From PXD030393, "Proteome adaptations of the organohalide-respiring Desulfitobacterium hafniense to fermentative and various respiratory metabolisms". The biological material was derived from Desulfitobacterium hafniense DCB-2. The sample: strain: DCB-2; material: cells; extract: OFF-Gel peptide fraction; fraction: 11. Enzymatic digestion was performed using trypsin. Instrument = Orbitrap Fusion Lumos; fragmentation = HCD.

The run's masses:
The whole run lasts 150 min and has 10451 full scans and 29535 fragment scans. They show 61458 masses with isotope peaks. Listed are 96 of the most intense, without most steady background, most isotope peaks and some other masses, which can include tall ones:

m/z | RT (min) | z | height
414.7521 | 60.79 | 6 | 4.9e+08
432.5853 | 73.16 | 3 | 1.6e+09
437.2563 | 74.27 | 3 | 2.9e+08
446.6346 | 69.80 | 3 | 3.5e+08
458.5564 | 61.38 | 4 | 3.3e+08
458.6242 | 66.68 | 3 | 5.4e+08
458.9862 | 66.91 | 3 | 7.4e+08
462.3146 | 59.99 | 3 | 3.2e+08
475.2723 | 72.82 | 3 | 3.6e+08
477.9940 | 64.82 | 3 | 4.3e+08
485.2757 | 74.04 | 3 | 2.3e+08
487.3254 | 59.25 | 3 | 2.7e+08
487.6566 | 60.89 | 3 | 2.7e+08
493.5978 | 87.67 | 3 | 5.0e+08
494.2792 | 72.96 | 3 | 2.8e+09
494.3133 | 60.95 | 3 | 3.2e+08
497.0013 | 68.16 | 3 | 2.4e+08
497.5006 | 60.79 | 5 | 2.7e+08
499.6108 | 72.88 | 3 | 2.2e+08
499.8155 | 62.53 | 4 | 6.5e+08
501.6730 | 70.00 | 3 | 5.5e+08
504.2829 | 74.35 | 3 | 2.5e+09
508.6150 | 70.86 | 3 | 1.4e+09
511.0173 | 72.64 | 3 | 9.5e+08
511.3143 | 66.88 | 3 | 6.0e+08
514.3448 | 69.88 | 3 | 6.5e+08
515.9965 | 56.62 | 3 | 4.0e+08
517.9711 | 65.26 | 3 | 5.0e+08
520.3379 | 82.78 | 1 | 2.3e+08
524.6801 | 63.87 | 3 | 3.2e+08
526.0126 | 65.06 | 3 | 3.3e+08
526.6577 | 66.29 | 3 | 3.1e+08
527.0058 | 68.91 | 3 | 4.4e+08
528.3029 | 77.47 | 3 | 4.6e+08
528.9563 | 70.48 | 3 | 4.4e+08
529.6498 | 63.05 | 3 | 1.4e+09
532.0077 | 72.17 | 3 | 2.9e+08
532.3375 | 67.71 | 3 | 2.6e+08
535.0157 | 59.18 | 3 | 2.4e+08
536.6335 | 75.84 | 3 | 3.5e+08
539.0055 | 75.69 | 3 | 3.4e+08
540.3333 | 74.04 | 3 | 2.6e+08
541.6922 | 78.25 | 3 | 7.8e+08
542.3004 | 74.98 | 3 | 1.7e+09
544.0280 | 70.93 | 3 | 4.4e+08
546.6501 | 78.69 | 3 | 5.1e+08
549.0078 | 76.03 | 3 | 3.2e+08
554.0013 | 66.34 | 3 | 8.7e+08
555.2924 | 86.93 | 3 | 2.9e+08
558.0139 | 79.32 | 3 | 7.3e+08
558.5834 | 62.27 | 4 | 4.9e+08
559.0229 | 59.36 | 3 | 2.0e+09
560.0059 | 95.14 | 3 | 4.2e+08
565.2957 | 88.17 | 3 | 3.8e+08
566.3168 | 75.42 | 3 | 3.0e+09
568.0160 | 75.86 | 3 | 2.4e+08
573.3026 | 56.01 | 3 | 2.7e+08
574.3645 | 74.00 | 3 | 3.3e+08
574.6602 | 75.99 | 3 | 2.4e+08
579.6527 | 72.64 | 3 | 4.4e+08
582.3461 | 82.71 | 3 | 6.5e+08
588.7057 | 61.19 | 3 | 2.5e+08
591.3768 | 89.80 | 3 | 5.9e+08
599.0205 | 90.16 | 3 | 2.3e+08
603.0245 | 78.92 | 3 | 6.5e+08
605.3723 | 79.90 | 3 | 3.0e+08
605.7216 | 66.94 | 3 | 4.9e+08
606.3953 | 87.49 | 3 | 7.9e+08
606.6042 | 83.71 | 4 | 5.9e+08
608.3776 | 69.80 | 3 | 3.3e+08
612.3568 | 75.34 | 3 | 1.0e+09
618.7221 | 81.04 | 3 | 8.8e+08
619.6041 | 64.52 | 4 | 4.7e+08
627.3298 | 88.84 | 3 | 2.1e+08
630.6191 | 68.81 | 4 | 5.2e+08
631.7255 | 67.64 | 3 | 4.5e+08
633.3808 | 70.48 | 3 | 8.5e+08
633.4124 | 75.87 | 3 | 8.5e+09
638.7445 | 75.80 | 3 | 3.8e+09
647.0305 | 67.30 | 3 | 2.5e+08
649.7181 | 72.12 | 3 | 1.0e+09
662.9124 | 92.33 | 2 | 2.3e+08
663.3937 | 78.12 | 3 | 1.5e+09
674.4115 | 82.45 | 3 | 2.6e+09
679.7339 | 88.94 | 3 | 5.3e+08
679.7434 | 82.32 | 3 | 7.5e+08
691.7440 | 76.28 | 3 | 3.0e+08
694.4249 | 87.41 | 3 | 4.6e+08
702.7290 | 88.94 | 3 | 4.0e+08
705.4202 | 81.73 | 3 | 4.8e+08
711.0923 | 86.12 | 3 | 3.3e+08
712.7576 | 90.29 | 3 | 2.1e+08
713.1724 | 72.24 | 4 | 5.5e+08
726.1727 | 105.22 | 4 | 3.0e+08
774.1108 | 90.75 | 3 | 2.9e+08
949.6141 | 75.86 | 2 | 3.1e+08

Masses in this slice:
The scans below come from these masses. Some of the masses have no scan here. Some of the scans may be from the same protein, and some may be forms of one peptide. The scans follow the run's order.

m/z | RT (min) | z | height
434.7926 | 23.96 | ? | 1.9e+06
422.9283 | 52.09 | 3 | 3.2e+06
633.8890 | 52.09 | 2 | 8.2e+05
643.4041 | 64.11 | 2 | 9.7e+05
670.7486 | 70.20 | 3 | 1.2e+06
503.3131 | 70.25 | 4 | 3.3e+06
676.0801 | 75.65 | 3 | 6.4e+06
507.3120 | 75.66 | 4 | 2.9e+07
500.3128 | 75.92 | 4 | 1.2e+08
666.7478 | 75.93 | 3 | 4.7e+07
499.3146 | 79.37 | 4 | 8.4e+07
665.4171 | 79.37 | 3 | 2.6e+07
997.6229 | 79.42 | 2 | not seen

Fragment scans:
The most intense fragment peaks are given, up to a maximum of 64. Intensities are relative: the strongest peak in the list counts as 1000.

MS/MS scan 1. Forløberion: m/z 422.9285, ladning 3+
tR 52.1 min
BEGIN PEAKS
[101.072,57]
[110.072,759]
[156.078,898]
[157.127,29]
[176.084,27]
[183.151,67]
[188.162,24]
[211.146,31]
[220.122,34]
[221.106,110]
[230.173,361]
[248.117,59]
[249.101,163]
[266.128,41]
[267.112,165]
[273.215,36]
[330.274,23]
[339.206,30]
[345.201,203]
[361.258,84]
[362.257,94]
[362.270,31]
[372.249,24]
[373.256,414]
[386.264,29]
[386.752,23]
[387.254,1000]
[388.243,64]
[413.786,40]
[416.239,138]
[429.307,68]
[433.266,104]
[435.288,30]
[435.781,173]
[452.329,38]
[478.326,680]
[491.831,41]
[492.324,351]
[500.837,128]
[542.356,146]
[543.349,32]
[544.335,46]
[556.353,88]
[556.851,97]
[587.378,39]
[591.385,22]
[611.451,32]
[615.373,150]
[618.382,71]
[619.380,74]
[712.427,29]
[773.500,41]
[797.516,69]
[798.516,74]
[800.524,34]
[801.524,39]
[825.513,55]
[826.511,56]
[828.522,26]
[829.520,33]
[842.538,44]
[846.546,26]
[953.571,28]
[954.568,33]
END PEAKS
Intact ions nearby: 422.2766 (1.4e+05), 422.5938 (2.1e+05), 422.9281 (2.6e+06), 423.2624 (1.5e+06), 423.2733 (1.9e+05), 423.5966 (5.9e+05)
Annotation: y1+ = 156.08, b1+ = 345.20, b2+ = 416.24, b3+ = 773.50, b3++ = 387.25, b4++ = 435.78, b5++ = 492.32, b6++ = 556.35, y2-H2O+ = 266.13, y2-NH3+ = 267.11, a2+ = 388.24, internal-PL-CO = 183.15, internal-PL = 211.15, internal-PLQ = 339.21, internal-AK(+229.16) = 429.31, Q immonium = 101.07, H immonium = 110.07, intact tag = 230.17, b6++ 13C = 556.85
Assignment: (+229.16)-DAK(+229.16)PLQH [98%]
From: Dihydropteroate synthase DHPS (Dhaf_2792, B8FX97)

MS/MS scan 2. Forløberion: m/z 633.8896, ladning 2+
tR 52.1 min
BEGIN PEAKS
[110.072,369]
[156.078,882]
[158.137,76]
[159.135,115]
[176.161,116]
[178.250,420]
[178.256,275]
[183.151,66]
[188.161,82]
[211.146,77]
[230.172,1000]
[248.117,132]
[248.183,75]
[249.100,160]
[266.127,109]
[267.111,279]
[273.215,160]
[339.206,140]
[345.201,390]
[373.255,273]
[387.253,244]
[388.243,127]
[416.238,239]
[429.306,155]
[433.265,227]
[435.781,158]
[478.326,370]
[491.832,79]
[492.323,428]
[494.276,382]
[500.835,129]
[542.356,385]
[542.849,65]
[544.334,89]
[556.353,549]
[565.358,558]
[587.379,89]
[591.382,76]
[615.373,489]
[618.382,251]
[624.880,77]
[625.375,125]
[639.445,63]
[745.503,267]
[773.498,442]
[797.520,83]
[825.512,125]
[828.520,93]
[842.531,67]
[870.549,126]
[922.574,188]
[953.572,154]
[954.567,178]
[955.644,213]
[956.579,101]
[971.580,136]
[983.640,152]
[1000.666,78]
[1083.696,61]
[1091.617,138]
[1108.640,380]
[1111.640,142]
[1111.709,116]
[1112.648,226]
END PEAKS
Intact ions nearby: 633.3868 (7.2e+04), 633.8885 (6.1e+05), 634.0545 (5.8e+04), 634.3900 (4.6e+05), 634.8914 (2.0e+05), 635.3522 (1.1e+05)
Same neutral mass as scan 1, at another charge and at about the same time. Shared peaks include that scan's b1+, b2+, b3+, b4++, b5++, b6++ and y1+.
Annotation: y1+ = 156.08, y4+ = 494.28, y6+ = 922.57, b1+ = 345.20, b2+ = 416.24, b3+ = 773.50, b4+ = 870.55, b4++ = 435.78, b5+ = 983.64, b5++ = 492.32, b6+ = 1111.71, b6++ = 556.35, y2-H2O+ = 266.13, y2-NH3+ = 267.11, a2+ = 388.24, a3+ = 745.50, a5+ = 955.64, precursor-H2O++ = 624.88, precursor-NH3++ = 625.38, internal-PLQ = 339.21, internal-AK(+229.16)PL = 639.45, H immonium = 110.07, intact tag = 230.17
Assignment: (+229.16)-DAK(+229.16)PLQH [95%]
From: Dihydropteroate synthase DHPS (Dhaf_2792, B8FX97)

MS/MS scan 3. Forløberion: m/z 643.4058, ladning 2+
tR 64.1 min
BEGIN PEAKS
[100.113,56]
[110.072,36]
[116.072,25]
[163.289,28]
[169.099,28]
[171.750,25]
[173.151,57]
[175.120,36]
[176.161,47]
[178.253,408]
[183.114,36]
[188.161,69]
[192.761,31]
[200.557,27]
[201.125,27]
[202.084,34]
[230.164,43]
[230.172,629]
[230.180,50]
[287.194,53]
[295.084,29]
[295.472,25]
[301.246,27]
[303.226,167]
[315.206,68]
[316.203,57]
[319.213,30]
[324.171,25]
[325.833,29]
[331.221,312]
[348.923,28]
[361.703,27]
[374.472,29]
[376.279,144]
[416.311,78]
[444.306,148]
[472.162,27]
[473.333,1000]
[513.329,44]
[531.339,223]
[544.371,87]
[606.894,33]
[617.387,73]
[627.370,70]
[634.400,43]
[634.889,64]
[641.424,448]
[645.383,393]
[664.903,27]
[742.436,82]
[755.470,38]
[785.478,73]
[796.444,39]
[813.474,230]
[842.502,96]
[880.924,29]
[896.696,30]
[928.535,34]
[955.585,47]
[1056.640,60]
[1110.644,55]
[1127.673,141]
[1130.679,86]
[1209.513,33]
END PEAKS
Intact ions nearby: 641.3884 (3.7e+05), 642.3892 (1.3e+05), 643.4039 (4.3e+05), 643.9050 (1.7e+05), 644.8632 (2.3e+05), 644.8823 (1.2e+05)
Annotation: y1+ = 376.28, y2+ = 473.33, y3+ = 544.37, y4+ = 641.42, y5+ = 755.47, y6+ = 842.50, y7+ = 955.59, b1+ = 331.22, b2+ = 444.31, b3+ = 531.34, b4+ = 645.38, b5+ = 742.44, b6+ = 813.47, b3-H2O+ = 513.33, b4-H2O+ = 627.37, b6-NH3+ = 796.44, a1+ = 303.23, a2+ = 416.31, a4+ = 617.39, a6+ = 785.48, precursor-H2O++ = 634.40, precursor-NH3++ = 634.89, internal-PA = 169.10, internal-LS-H2O = 183.11, internal-LS = 201.13, internal-SN = 202.08, intact tag = 230.17
Assignment: (+229.16)-TLSNPAPK(+229.16) [99%]
From: Dihydropteroate synthase DHPS (Dhaf_2792, B8FX97)

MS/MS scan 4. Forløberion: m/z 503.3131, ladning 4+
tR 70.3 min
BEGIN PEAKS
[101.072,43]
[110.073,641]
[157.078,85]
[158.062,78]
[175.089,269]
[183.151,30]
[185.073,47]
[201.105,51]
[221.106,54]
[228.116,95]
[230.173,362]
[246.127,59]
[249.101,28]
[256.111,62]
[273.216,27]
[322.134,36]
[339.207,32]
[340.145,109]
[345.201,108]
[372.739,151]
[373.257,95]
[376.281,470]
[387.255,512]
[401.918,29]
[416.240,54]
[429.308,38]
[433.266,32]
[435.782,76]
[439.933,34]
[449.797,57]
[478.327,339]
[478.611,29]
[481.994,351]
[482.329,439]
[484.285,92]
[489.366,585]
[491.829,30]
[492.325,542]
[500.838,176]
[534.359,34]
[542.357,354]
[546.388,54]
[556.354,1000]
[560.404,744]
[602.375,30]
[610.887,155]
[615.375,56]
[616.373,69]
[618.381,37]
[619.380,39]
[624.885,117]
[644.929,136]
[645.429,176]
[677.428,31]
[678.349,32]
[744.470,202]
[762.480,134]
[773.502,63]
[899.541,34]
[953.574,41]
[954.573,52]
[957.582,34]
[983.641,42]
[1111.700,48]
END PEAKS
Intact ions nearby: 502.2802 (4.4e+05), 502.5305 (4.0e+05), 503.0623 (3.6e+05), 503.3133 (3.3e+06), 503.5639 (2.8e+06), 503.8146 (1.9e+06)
Compared with scan 2, the neutral mass is about 743.46 Da heavier. The peaks in common include that scan's b1+, b2+, b3+, b4++, b5+, b5++, b6+ and b6++. Moved by the same mass: scan 2's y1+ to 899.54 (y5+ here).
Annotation: y1+ = 376.28, y2+ = 489.37, y3+ = 560.40, y4+ = 762.48, y5+ = 899.54, y8++ = 619.38, b1+ = 345.20, b2+ = 416.24, b3+ = 773.50, b3++ = 387.26, b4++ = 435.78, b5+ = 983.64, b5++ = 492.33, b6+ = 1111.70, b6++ = 556.35, b7++ = 624.89, b8+++ = 484.29, y4-H2O+ = 744.47, b7-NH3++ = 616.37, internal-PLQ = 339.21, internal-HW(+15.99) = 340.15, internal-AK(+229.16) = 429.31, internal-PLQHW(+15.99) = 678.35, Q immonium = 101.07, H immonium = 110.07, intact tag = 230.17
Assignment: (+229.16)-DAK(+229.16)PLQHW(+15.99)ALK(+229.16) [90%]
From: Dihydropteroate synthase DHPS (Dhaf_2792, B8FX97)

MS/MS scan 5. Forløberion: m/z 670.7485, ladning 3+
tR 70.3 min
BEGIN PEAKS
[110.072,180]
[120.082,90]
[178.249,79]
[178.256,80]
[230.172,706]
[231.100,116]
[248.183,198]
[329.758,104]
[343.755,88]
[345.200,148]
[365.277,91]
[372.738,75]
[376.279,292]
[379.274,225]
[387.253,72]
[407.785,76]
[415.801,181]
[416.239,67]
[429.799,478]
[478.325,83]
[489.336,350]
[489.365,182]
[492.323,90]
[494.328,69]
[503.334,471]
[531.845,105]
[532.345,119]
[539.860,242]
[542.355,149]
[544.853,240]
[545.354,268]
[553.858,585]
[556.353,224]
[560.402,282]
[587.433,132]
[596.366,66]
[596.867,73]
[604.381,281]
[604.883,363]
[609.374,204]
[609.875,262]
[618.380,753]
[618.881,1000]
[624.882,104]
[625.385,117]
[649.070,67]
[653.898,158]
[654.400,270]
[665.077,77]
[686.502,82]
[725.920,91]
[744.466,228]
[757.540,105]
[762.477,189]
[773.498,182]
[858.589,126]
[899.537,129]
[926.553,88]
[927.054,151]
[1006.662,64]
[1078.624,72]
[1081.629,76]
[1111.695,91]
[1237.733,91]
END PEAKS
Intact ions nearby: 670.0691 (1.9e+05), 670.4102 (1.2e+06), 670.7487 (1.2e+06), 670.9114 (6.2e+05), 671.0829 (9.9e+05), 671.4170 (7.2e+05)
The same neutral mass as scan 4, at another charge and at about the same time. Shared peaks include that scan's b6+, b6++, b7++, y1+, y2+, y3+, y4+ and y5+.
Annotation: y1+ = 376.28, y2+ = 489.37, y3+ = 560.40, y4+ = 762.48, y5+ = 899.54, y8+ = 1237.73, b1+ = 345.20, b2+ = 416.24, b3+ = 773.50, b3++ = 387.25, b5++ = 492.32, b6+ = 1111.70, b6++ = 556.35, b7++ = 624.88, b8++ = 725.92, y4-H2O+ = 744.47, precursor-NH3+++ = 665.08, H immonium = 110.07, intact tag = 230.17, b7++ 13C = 625.39
Assignment: (+229.16)-DAK(+229.16)PLQHW(+15.99)ALK(+229.16) [90%]
From: Dihydropteroate synthase DHPS (Dhaf_2792, B8FX97)

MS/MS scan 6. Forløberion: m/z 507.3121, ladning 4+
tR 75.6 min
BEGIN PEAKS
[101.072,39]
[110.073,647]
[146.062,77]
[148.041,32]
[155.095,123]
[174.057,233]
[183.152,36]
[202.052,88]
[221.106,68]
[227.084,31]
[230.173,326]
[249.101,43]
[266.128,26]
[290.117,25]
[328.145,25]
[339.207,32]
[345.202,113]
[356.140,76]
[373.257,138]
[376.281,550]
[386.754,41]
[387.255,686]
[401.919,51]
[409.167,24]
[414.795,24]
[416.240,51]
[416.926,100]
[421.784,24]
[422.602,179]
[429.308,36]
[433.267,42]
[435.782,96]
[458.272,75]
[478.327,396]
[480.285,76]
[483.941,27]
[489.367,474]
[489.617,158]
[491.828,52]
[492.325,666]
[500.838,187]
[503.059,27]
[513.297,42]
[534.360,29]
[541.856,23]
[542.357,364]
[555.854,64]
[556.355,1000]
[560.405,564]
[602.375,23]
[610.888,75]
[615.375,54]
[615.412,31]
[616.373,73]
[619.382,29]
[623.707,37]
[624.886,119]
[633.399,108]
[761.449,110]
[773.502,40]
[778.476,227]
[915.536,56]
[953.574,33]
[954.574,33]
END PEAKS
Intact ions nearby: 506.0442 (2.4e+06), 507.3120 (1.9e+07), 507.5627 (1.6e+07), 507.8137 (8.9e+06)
Compared with scan 5, the neutral mass is about 16.00 Da heavier. Shared peaks include scan 5's b3+, b3++, b5++, b6++, b7++, y1+, y2+ and y3+. Moved by the same mass: scan 5's y4+ to 778.48, y5+ to 915.54.
Annotation: y1+ = 376.28, y2+ = 489.37, y3+ = 560.41, y4+ = 778.48, y5+ = 915.54, y5++ = 458.27, b1+ = 345.20, b2+ = 416.24, b3+ = 773.50, b3++ = 387.26, b4++ = 435.78, b5++ = 492.33, b6++ = 556.36, b7++ = 624.89, b7+++ = 416.93, b8+++ = 489.62, b9+++ = 513.30, y4-NH3+ = 761.45, b7-NH3++ = 616.37, precursor-NH3++++ = 503.06, internal-QH = 266.13, internal-W(+31.99)A = 290.12, internal-HW(+31.99)-CO = 328.15, internal-PLQ = 339.21, internal-HW(+31.99) = 356.14, internal-AK(+229.16) = 429.31, Q immonium = 101.07, H immonium = 110.07, intact tag = 230.17
Assignment: (+229.16)-DAK(+229.16)PLQHW(+31.99)ALK(+229.16) [90%]
From: Dihydropteroate synthase DHPS (Dhaf_2792, B8FX97)

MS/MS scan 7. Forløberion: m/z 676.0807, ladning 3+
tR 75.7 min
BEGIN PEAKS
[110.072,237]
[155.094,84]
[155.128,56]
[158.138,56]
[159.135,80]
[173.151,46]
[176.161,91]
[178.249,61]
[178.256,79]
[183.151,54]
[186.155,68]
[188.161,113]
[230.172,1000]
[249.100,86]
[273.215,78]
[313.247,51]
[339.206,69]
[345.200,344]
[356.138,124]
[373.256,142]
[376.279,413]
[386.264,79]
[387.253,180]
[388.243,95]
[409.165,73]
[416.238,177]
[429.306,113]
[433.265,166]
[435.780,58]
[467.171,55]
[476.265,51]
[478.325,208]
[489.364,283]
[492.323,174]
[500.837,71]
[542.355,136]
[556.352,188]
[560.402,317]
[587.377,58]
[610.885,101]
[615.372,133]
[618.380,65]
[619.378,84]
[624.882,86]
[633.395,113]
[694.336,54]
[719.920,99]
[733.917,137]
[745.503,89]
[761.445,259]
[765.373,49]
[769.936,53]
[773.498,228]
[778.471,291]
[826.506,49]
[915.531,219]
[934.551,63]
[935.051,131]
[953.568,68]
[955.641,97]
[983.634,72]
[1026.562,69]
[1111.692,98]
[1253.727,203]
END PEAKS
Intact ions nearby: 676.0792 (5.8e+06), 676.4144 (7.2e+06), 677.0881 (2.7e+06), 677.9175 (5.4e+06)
Same neutral mass as scan 6, in a different charge state and at about the same time. The peaks in common include scan 6's b5++, b6++, b7++, y1+, y2+, y3+, y4+ and y5+.
Annotation: y1+ = 376.28, y2+ = 489.36, y3+ = 560.40, y4+ = 778.47, y5+ = 915.53, y8+ = 1253.73, b1+ = 345.20, b2+ = 416.24, b3+ = 773.50, b3++ = 387.25, b4++ = 435.78, b5+ = 983.63, b5++ = 492.32, b6+ = 1111.69, b6++ = 556.35, b7++ = 624.88, b8++ = 733.92, y4-NH3+ = 761.45, y6-NH3+ = 1026.56, a2+ = 388.24, a3+ = 745.50, a5+ = 955.64, internal-PLQ = 339.21, internal-HW(+31.99) = 356.14, internal-AK(+229.16) = 429.31, internal-PLQH = 476.27, internal-PLQHW(+31.99) = 694.34, internal-PLQHW(+31.99)A = 765.37, H immonium = 110.07, intact tag = 230.17
Assignment: (+229.16)-DAK(+229.16)PLQHW(+31.99)ALK(+229.16) [90%]
From: Dihydropteroate synthase DHPS (Dhaf_2792, B8FX97)

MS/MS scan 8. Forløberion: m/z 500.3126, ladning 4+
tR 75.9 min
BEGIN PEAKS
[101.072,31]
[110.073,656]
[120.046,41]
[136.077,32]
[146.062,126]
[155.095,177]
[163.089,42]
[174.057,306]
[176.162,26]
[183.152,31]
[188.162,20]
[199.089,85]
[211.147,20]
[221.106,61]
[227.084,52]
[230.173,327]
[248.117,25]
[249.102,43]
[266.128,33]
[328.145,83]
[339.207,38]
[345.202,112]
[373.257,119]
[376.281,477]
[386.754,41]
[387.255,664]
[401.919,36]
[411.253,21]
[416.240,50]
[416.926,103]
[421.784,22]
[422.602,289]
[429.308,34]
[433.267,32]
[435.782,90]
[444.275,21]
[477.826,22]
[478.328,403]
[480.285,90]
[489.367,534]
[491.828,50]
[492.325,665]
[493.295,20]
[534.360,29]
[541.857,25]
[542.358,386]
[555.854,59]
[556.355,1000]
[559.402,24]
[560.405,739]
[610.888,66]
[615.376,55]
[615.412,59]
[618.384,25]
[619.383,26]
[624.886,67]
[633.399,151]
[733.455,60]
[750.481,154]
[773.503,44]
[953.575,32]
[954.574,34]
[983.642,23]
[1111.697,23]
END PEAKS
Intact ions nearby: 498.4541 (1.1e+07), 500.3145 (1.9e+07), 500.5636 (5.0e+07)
Relative to scan 4, the neutral mass is about 12.00 Da lighter. The peaks in common include scan 4's b5+, b5++, b6+, b6++, b7++, y1+, y2+ and y3+. Moved by the same mass, divided by the ion's charge: that scan's b8+++ to 480.29, y4+ to 750.48.
Annotation: y1+ = 376.28, y2+ = 489.37, y3+ = 560.41, y4+ = 750.48, y5++ = 444.28, y6+++ = 339.21, b1+ = 345.20, b2+ = 416.24, b3+ = 773.50, b3++ = 387.26, b4++ = 435.78, b5+ = 983.64, b5++ = 492.33, b6+ = 1111.70, b6++ = 556.36, b7++ = 624.89, b7+++ = 416.93, b8+++ = 480.29, y4-NH3+ = 733.46, internal-PL-CO = 183.15, internal-PL = 211.15, internal-QH = 266.13, internal-HW(+3.99) = 328.15, internal-AK(+229.16) = 429.31, Q immonium = 101.07, H immonium = 110.07, intact tag = 230.17
Assignment: (+229.16)-DAK(+229.16)PLQHW(+3.99)ALK(+229.16) [90%]
From: Dihydropteroate synthase DHPS (Dhaf_2792, B8FX97)

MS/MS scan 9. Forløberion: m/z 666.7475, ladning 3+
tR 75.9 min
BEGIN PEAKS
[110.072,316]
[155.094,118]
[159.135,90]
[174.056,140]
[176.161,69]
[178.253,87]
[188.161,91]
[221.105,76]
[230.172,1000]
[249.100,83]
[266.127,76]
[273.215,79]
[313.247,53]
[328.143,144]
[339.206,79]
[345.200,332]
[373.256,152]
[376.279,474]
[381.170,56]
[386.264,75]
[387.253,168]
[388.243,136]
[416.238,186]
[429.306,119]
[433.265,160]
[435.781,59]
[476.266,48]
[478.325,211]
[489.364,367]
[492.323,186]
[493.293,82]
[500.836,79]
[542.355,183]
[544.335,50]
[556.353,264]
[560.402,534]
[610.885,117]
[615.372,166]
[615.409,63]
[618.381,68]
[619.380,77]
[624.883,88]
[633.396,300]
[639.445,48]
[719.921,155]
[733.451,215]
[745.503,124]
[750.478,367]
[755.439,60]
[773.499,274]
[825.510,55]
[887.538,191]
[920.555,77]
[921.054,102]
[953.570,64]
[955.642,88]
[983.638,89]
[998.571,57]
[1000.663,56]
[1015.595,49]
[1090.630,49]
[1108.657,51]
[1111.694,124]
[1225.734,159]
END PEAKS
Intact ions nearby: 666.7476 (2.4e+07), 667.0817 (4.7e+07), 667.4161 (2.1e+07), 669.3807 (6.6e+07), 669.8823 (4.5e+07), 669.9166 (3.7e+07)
Same neutral mass as scan 8, in a different charge state and at about the same time. Recurring here: that scan's b5++, b6+, b6++, b7++, y1+, y2+, y3+ and y4+.
Annotation: y1+ = 376.28, y2+ = 489.36, y3+ = 560.40, y4+ = 750.48, y5+ = 887.54, y6+ = 1015.60, y8+ = 1225.73, b1+ = 345.20, b2+ = 416.24, b3+ = 773.50, b3++ = 387.25, b4++ = 435.78, b5+ = 983.64, b5++ = 492.32, b6+ = 1111.69, b6++ = 556.35, b7++ = 624.88, b8++ = 719.92, b9++ = 755.44, y4-NH3+ = 733.45, y6-NH3+ = 998.57, a2+ = 388.24, a3+ = 745.50, a5+ = 955.64, internal-QH = 266.13, internal-HW(+3.99) = 328.14, internal-PLQ = 339.21, internal-AK(+229.16) = 429.31, internal-PLQH = 476.27, internal-AK(+229.16)PL = 639.45, H immonium = 110.07, intact tag = 230.17
Assignment: (+229.16)-DAK(+229.16)PLQHW(+3.99)ALK(+229.16) [90%]
From: Dihydropteroate synthase DHPS (Dhaf_2792, B8FX97)

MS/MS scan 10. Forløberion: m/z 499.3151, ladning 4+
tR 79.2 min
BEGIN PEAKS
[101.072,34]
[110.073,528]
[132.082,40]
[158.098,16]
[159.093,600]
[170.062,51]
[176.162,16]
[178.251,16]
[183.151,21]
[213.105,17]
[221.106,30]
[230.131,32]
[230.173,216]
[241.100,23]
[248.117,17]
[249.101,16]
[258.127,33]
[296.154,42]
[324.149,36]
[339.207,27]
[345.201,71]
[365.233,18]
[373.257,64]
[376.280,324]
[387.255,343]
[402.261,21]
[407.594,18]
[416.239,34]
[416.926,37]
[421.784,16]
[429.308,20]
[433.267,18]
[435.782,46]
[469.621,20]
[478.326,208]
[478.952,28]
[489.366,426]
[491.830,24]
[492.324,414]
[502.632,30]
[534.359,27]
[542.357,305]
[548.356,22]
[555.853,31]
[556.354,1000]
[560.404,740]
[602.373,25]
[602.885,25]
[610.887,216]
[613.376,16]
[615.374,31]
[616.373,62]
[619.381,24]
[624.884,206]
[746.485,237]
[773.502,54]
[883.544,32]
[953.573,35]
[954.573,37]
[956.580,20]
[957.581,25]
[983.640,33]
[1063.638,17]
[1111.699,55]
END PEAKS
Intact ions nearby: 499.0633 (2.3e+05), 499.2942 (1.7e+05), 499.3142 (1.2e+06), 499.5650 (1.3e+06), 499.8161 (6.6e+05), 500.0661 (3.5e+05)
Relative to scan 9, this peptide measures about 3.99 Da lighter. Recurring here: scan 9's b5+, b5++, b6+, b6++, b7++, y1+, y2+ and y3+. Moved by the same mass: that scan's y4+ to 746.49, y5+ to 883.54.
Annotation: y1+ = 376.28, y2+ = 489.37, y3+ = 560.40, y4+ = 746.49, y5+ = 883.54, b1+ = 345.20, b2+ = 416.24, b3+ = 773.50, b3++ = 387.26, b4++ = 435.78, b5+ = 983.64, b5++ = 492.32, b6+ = 1111.70, b6++ = 556.35, b7++ = 624.88, b7+++ = 416.93, b8+++ = 478.95, b9+++ = 502.63, y4-NH3++ = 365.23, b7-NH3++ = 616.37, internal-WA-CO = 230.13, internal-WA = 258.13, internal-HW-CO = 296.15, internal-HW = 324.15, internal-PLQ = 339.21, internal-AK(+229.16) = 429.31, Q immonium = 101.07, H immonium = 110.07, W immonium = 159.09, intact tag = 230.17
Assignment: (+229.16)-DAK(+229.16)PLQHWALK(+229.16) [99%]
From: Dihydropteroate synthase DHPS (Dhaf_2792, B8FX97)

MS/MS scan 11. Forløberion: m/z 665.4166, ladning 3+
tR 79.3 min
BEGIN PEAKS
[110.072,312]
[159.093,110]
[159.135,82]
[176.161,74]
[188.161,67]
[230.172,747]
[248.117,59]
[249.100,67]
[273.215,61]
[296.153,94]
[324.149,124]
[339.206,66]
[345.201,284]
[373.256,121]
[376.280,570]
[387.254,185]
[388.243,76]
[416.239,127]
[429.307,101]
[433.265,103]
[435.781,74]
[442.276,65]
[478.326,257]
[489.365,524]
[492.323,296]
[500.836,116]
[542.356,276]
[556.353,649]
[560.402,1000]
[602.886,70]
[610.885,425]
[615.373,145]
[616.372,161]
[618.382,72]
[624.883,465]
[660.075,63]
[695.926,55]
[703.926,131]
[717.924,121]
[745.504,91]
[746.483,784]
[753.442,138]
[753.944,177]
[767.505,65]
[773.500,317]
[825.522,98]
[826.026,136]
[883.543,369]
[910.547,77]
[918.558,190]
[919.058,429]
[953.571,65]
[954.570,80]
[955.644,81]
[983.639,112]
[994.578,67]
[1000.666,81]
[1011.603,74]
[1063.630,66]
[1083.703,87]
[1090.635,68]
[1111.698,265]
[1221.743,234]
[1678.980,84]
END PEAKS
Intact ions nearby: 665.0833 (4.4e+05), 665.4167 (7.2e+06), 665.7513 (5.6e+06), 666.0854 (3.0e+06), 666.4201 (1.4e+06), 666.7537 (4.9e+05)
Same neutral mass as scan 10, at another charge and at about the same time. Recurring here: scan 10's b6+, b6++, b7++, y1+, y2+, y3+, y4+ and y5+.
Annotation: y1+ = 376.28, y2+ = 489.37, y3+ = 560.40, y4+ = 746.48, y5+ = 883.54, y5++ = 442.28, y6+ = 1011.60, y8+ = 1221.74, y10++ = 825.52, b1+ = 345.20, b2+ = 416.24, b3+ = 773.50, b3++ = 387.25, b4++ = 435.78, b5+ = 983.64, b5++ = 492.32, b6+ = 1111.70, b6++ = 556.35, b7++ = 624.88, b8++ = 717.92, b9++ = 753.44, y6-NH3+ = 994.58, b7-NH3++ = 616.37, a2+ = 388.24, a3+ = 745.50, a5+ = 955.64, a6+ = 1083.70, internal-HW-CO = 296.15, internal-HW = 324.15, internal-PLQ = 339.21, internal-AK(+229.16) = 429.31, H immonium = 110.07, W immonium = 159.09, intact tag = 230.17, b9++ 13C = 753.94, y10++ 13C = 826.03
Assignment: (+229.16)-DAK(+229.16)PLQHWALK(+229.16) [99%]
From: Dihydropteroate synthase DHPS (Dhaf_2792, B8FX97)

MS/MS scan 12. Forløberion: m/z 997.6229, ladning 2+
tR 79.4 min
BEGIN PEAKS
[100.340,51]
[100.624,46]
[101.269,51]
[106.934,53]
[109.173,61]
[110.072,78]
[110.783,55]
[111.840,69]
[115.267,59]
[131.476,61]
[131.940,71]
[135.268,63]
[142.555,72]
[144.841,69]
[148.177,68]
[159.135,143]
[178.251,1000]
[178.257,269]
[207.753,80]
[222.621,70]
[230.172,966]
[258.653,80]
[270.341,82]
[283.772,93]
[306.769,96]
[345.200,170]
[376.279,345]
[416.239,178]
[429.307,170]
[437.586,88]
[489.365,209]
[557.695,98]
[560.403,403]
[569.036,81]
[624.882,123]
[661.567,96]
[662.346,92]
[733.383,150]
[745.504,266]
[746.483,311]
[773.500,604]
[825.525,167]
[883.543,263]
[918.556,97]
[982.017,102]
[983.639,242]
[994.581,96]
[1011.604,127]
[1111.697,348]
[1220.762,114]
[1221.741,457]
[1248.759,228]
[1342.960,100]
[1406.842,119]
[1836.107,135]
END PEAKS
The same neutral mass as scan 10, at another charge and at about the same time. Recurring here: scan 10's b5+, b6+, b7++, y1+, y2+, y3+, y4+ and y5+.
Annotation: y1+ = 376.28, y2+ = 489.37, y3+ = 560.40, y4+ = 746.48, y5+ = 883.54, y6+ = 1011.60, y8+ = 1221.74, y10++ = 825.53, b1+ = 345.20, b2+ = 416.24, b3+ = 773.50, b5+ = 983.64, b6+ = 1111.70, b7+ = 1248.76, b7++ = 624.88, y6-NH3+ = 994.58, a3+ = 745.50, a7+ = 1220.76, internal-AK(+229.16) = 429.31, internal-PLQHW = 662.35, internal-PLQHWA = 733.38, H immonium = 110.07, intact tag = 230.17
Assignment: (+229.16)-DAK(+229.16)PLQHWALK(+229.16) [99%]
From: Dihydropteroate synthase DHPS (Dhaf_2792, B8FX97)

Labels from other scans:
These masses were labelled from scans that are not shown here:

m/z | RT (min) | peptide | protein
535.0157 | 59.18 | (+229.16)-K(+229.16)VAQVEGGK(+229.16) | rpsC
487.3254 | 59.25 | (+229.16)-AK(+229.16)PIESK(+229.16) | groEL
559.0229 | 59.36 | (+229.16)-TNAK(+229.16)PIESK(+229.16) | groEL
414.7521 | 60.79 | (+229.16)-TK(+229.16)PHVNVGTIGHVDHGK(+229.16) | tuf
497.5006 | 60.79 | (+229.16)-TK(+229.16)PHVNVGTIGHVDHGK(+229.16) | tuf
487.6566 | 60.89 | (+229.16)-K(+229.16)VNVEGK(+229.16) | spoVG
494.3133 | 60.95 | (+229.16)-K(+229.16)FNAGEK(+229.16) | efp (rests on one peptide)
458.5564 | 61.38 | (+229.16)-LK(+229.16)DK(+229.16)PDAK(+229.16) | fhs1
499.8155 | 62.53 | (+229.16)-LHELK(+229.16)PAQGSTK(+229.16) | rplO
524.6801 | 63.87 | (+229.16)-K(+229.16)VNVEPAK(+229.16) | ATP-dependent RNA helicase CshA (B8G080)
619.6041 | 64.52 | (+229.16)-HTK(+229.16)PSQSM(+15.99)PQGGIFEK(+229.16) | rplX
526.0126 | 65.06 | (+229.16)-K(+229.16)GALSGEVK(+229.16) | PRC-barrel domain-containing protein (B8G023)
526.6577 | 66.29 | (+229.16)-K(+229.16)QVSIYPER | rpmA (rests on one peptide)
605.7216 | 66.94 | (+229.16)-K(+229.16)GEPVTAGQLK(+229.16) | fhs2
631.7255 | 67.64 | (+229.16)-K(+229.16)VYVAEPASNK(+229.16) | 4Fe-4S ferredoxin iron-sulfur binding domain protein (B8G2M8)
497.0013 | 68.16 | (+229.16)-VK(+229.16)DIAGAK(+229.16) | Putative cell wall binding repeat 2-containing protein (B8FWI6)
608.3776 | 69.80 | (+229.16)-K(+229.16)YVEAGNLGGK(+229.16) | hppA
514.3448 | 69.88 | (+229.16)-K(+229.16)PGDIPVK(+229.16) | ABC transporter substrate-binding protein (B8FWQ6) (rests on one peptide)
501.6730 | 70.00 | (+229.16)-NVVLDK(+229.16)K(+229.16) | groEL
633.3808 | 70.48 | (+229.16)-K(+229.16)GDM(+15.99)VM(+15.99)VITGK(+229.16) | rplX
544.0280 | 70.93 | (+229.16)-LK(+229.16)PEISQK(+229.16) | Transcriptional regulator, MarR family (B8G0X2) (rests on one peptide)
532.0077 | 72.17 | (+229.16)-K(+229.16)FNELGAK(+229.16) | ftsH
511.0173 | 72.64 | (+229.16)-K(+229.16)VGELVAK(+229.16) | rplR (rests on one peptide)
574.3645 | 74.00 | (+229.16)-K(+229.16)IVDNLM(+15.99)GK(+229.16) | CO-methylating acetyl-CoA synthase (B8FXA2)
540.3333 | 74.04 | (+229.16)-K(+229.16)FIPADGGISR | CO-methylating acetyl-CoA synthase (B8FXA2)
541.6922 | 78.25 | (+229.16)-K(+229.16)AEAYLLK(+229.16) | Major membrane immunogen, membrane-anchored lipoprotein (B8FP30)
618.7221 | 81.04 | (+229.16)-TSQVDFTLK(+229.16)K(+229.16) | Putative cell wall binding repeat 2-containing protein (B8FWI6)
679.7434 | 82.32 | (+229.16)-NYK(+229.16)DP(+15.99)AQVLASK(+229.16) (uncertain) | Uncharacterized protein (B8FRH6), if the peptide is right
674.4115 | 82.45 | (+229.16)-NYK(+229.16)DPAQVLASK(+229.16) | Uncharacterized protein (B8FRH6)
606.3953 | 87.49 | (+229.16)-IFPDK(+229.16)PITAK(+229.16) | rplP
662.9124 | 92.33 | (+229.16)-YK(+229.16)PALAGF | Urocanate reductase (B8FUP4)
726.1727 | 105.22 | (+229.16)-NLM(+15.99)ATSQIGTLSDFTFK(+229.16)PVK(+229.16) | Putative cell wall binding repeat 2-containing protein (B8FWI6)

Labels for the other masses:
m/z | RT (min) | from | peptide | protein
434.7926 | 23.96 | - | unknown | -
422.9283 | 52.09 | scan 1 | (+229.16)-DAK(+229.16)PLQH | Dihydropteroate synthase DHPS (B8FX97)
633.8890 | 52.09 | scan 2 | (+229.16)-DAK(+229.16)PLQH | Dihydropteroate synthase DHPS (B8FX97)
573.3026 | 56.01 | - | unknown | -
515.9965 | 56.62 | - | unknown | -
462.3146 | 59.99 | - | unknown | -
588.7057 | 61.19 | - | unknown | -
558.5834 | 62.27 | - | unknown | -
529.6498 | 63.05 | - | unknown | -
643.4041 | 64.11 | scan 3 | (+229.16)-TLSNPAPK(+229.16) | Dihydropteroate synthase DHPS (B8FX97)
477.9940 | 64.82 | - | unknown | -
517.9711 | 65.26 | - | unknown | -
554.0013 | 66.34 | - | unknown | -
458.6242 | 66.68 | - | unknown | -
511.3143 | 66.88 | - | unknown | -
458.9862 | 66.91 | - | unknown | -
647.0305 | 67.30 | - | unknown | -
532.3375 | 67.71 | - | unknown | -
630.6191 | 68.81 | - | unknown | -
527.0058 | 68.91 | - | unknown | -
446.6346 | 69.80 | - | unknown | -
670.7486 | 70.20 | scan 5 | (+229.16)-DAK(+229.16)PLQHW(+15.99)ALK(+229.16) | Dihydropteroate synthase DHPS (B8FX97)
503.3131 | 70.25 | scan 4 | (+229.16)-DAK(+229.16)PLQHW(+15.99)ALK(+229.16) | Dihydropteroate synthase DHPS (B8FX97)
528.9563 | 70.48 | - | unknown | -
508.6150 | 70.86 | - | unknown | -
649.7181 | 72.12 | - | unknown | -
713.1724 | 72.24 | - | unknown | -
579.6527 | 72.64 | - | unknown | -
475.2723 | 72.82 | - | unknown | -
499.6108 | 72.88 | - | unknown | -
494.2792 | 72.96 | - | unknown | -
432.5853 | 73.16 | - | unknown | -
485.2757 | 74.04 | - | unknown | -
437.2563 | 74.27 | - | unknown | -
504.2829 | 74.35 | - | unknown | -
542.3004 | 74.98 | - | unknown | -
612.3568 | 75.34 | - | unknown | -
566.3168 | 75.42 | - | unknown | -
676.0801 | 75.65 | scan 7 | (+229.16)-DAK(+229.16)PLQHW(+31.99)ALK(+229.16) | Dihydropteroate synthase DHPS (B8FX97)
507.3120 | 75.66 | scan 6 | (+229.16)-DAK(+229.16)PLQHW(+31.99)ALK(+229.16) | Dihydropteroate synthase DHPS (B8FX97)
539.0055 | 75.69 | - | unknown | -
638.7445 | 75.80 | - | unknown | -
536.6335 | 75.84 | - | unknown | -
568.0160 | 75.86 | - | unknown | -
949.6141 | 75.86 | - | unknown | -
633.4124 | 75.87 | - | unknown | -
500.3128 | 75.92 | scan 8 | (+229.16)-DAK(+229.16)PLQHW(+3.99)ALK(+229.16) | Dihydropteroate synthase DHPS (B8FX97)
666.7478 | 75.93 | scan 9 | (+229.16)-DAK(+229.16)PLQHW(+3.99)ALK(+229.16) | Dihydropteroate synthase DHPS (B8FX97)
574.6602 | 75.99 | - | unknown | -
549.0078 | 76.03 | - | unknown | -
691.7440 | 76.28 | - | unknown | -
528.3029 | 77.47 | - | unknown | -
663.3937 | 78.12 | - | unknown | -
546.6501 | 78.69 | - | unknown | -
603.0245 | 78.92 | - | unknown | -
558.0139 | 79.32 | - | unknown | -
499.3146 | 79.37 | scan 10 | (+229.16)-DAK(+229.16)PLQHWALK(+229.16) | Dihydropteroate synthase DHPS (B8FX97)
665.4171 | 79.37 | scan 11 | (+229.16)-DAK(+229.16)PLQHWALK(+229.16) | Dihydropteroate synthase DHPS (B8FX97)
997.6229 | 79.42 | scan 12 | (+229.16)-DAK(+229.16)PLQHWALK(+229.16) | Dihydropteroate synthase DHPS (B8FX97)
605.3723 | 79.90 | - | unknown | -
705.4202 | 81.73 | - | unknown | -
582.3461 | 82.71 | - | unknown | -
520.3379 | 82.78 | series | likely a PEG-type polymer or detergent, in a series with steps of C2H4O | -
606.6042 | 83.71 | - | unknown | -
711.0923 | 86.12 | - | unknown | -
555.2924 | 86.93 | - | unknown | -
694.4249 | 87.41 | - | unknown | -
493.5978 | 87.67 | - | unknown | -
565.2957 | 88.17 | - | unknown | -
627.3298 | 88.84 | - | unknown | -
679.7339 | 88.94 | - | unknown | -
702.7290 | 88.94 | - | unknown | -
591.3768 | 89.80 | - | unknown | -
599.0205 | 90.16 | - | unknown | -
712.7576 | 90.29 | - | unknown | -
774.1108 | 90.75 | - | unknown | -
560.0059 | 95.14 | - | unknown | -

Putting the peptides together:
- Scans 1, 2, 3, 4, 5, 6, 7, 8, 9, 10, 11 and 12: 3 peptides of Dihydropteroate synthase DHPS (Dhaf_2792, B8FX97). These scans cover residues 23-33 and 187-194 of its 264 residues.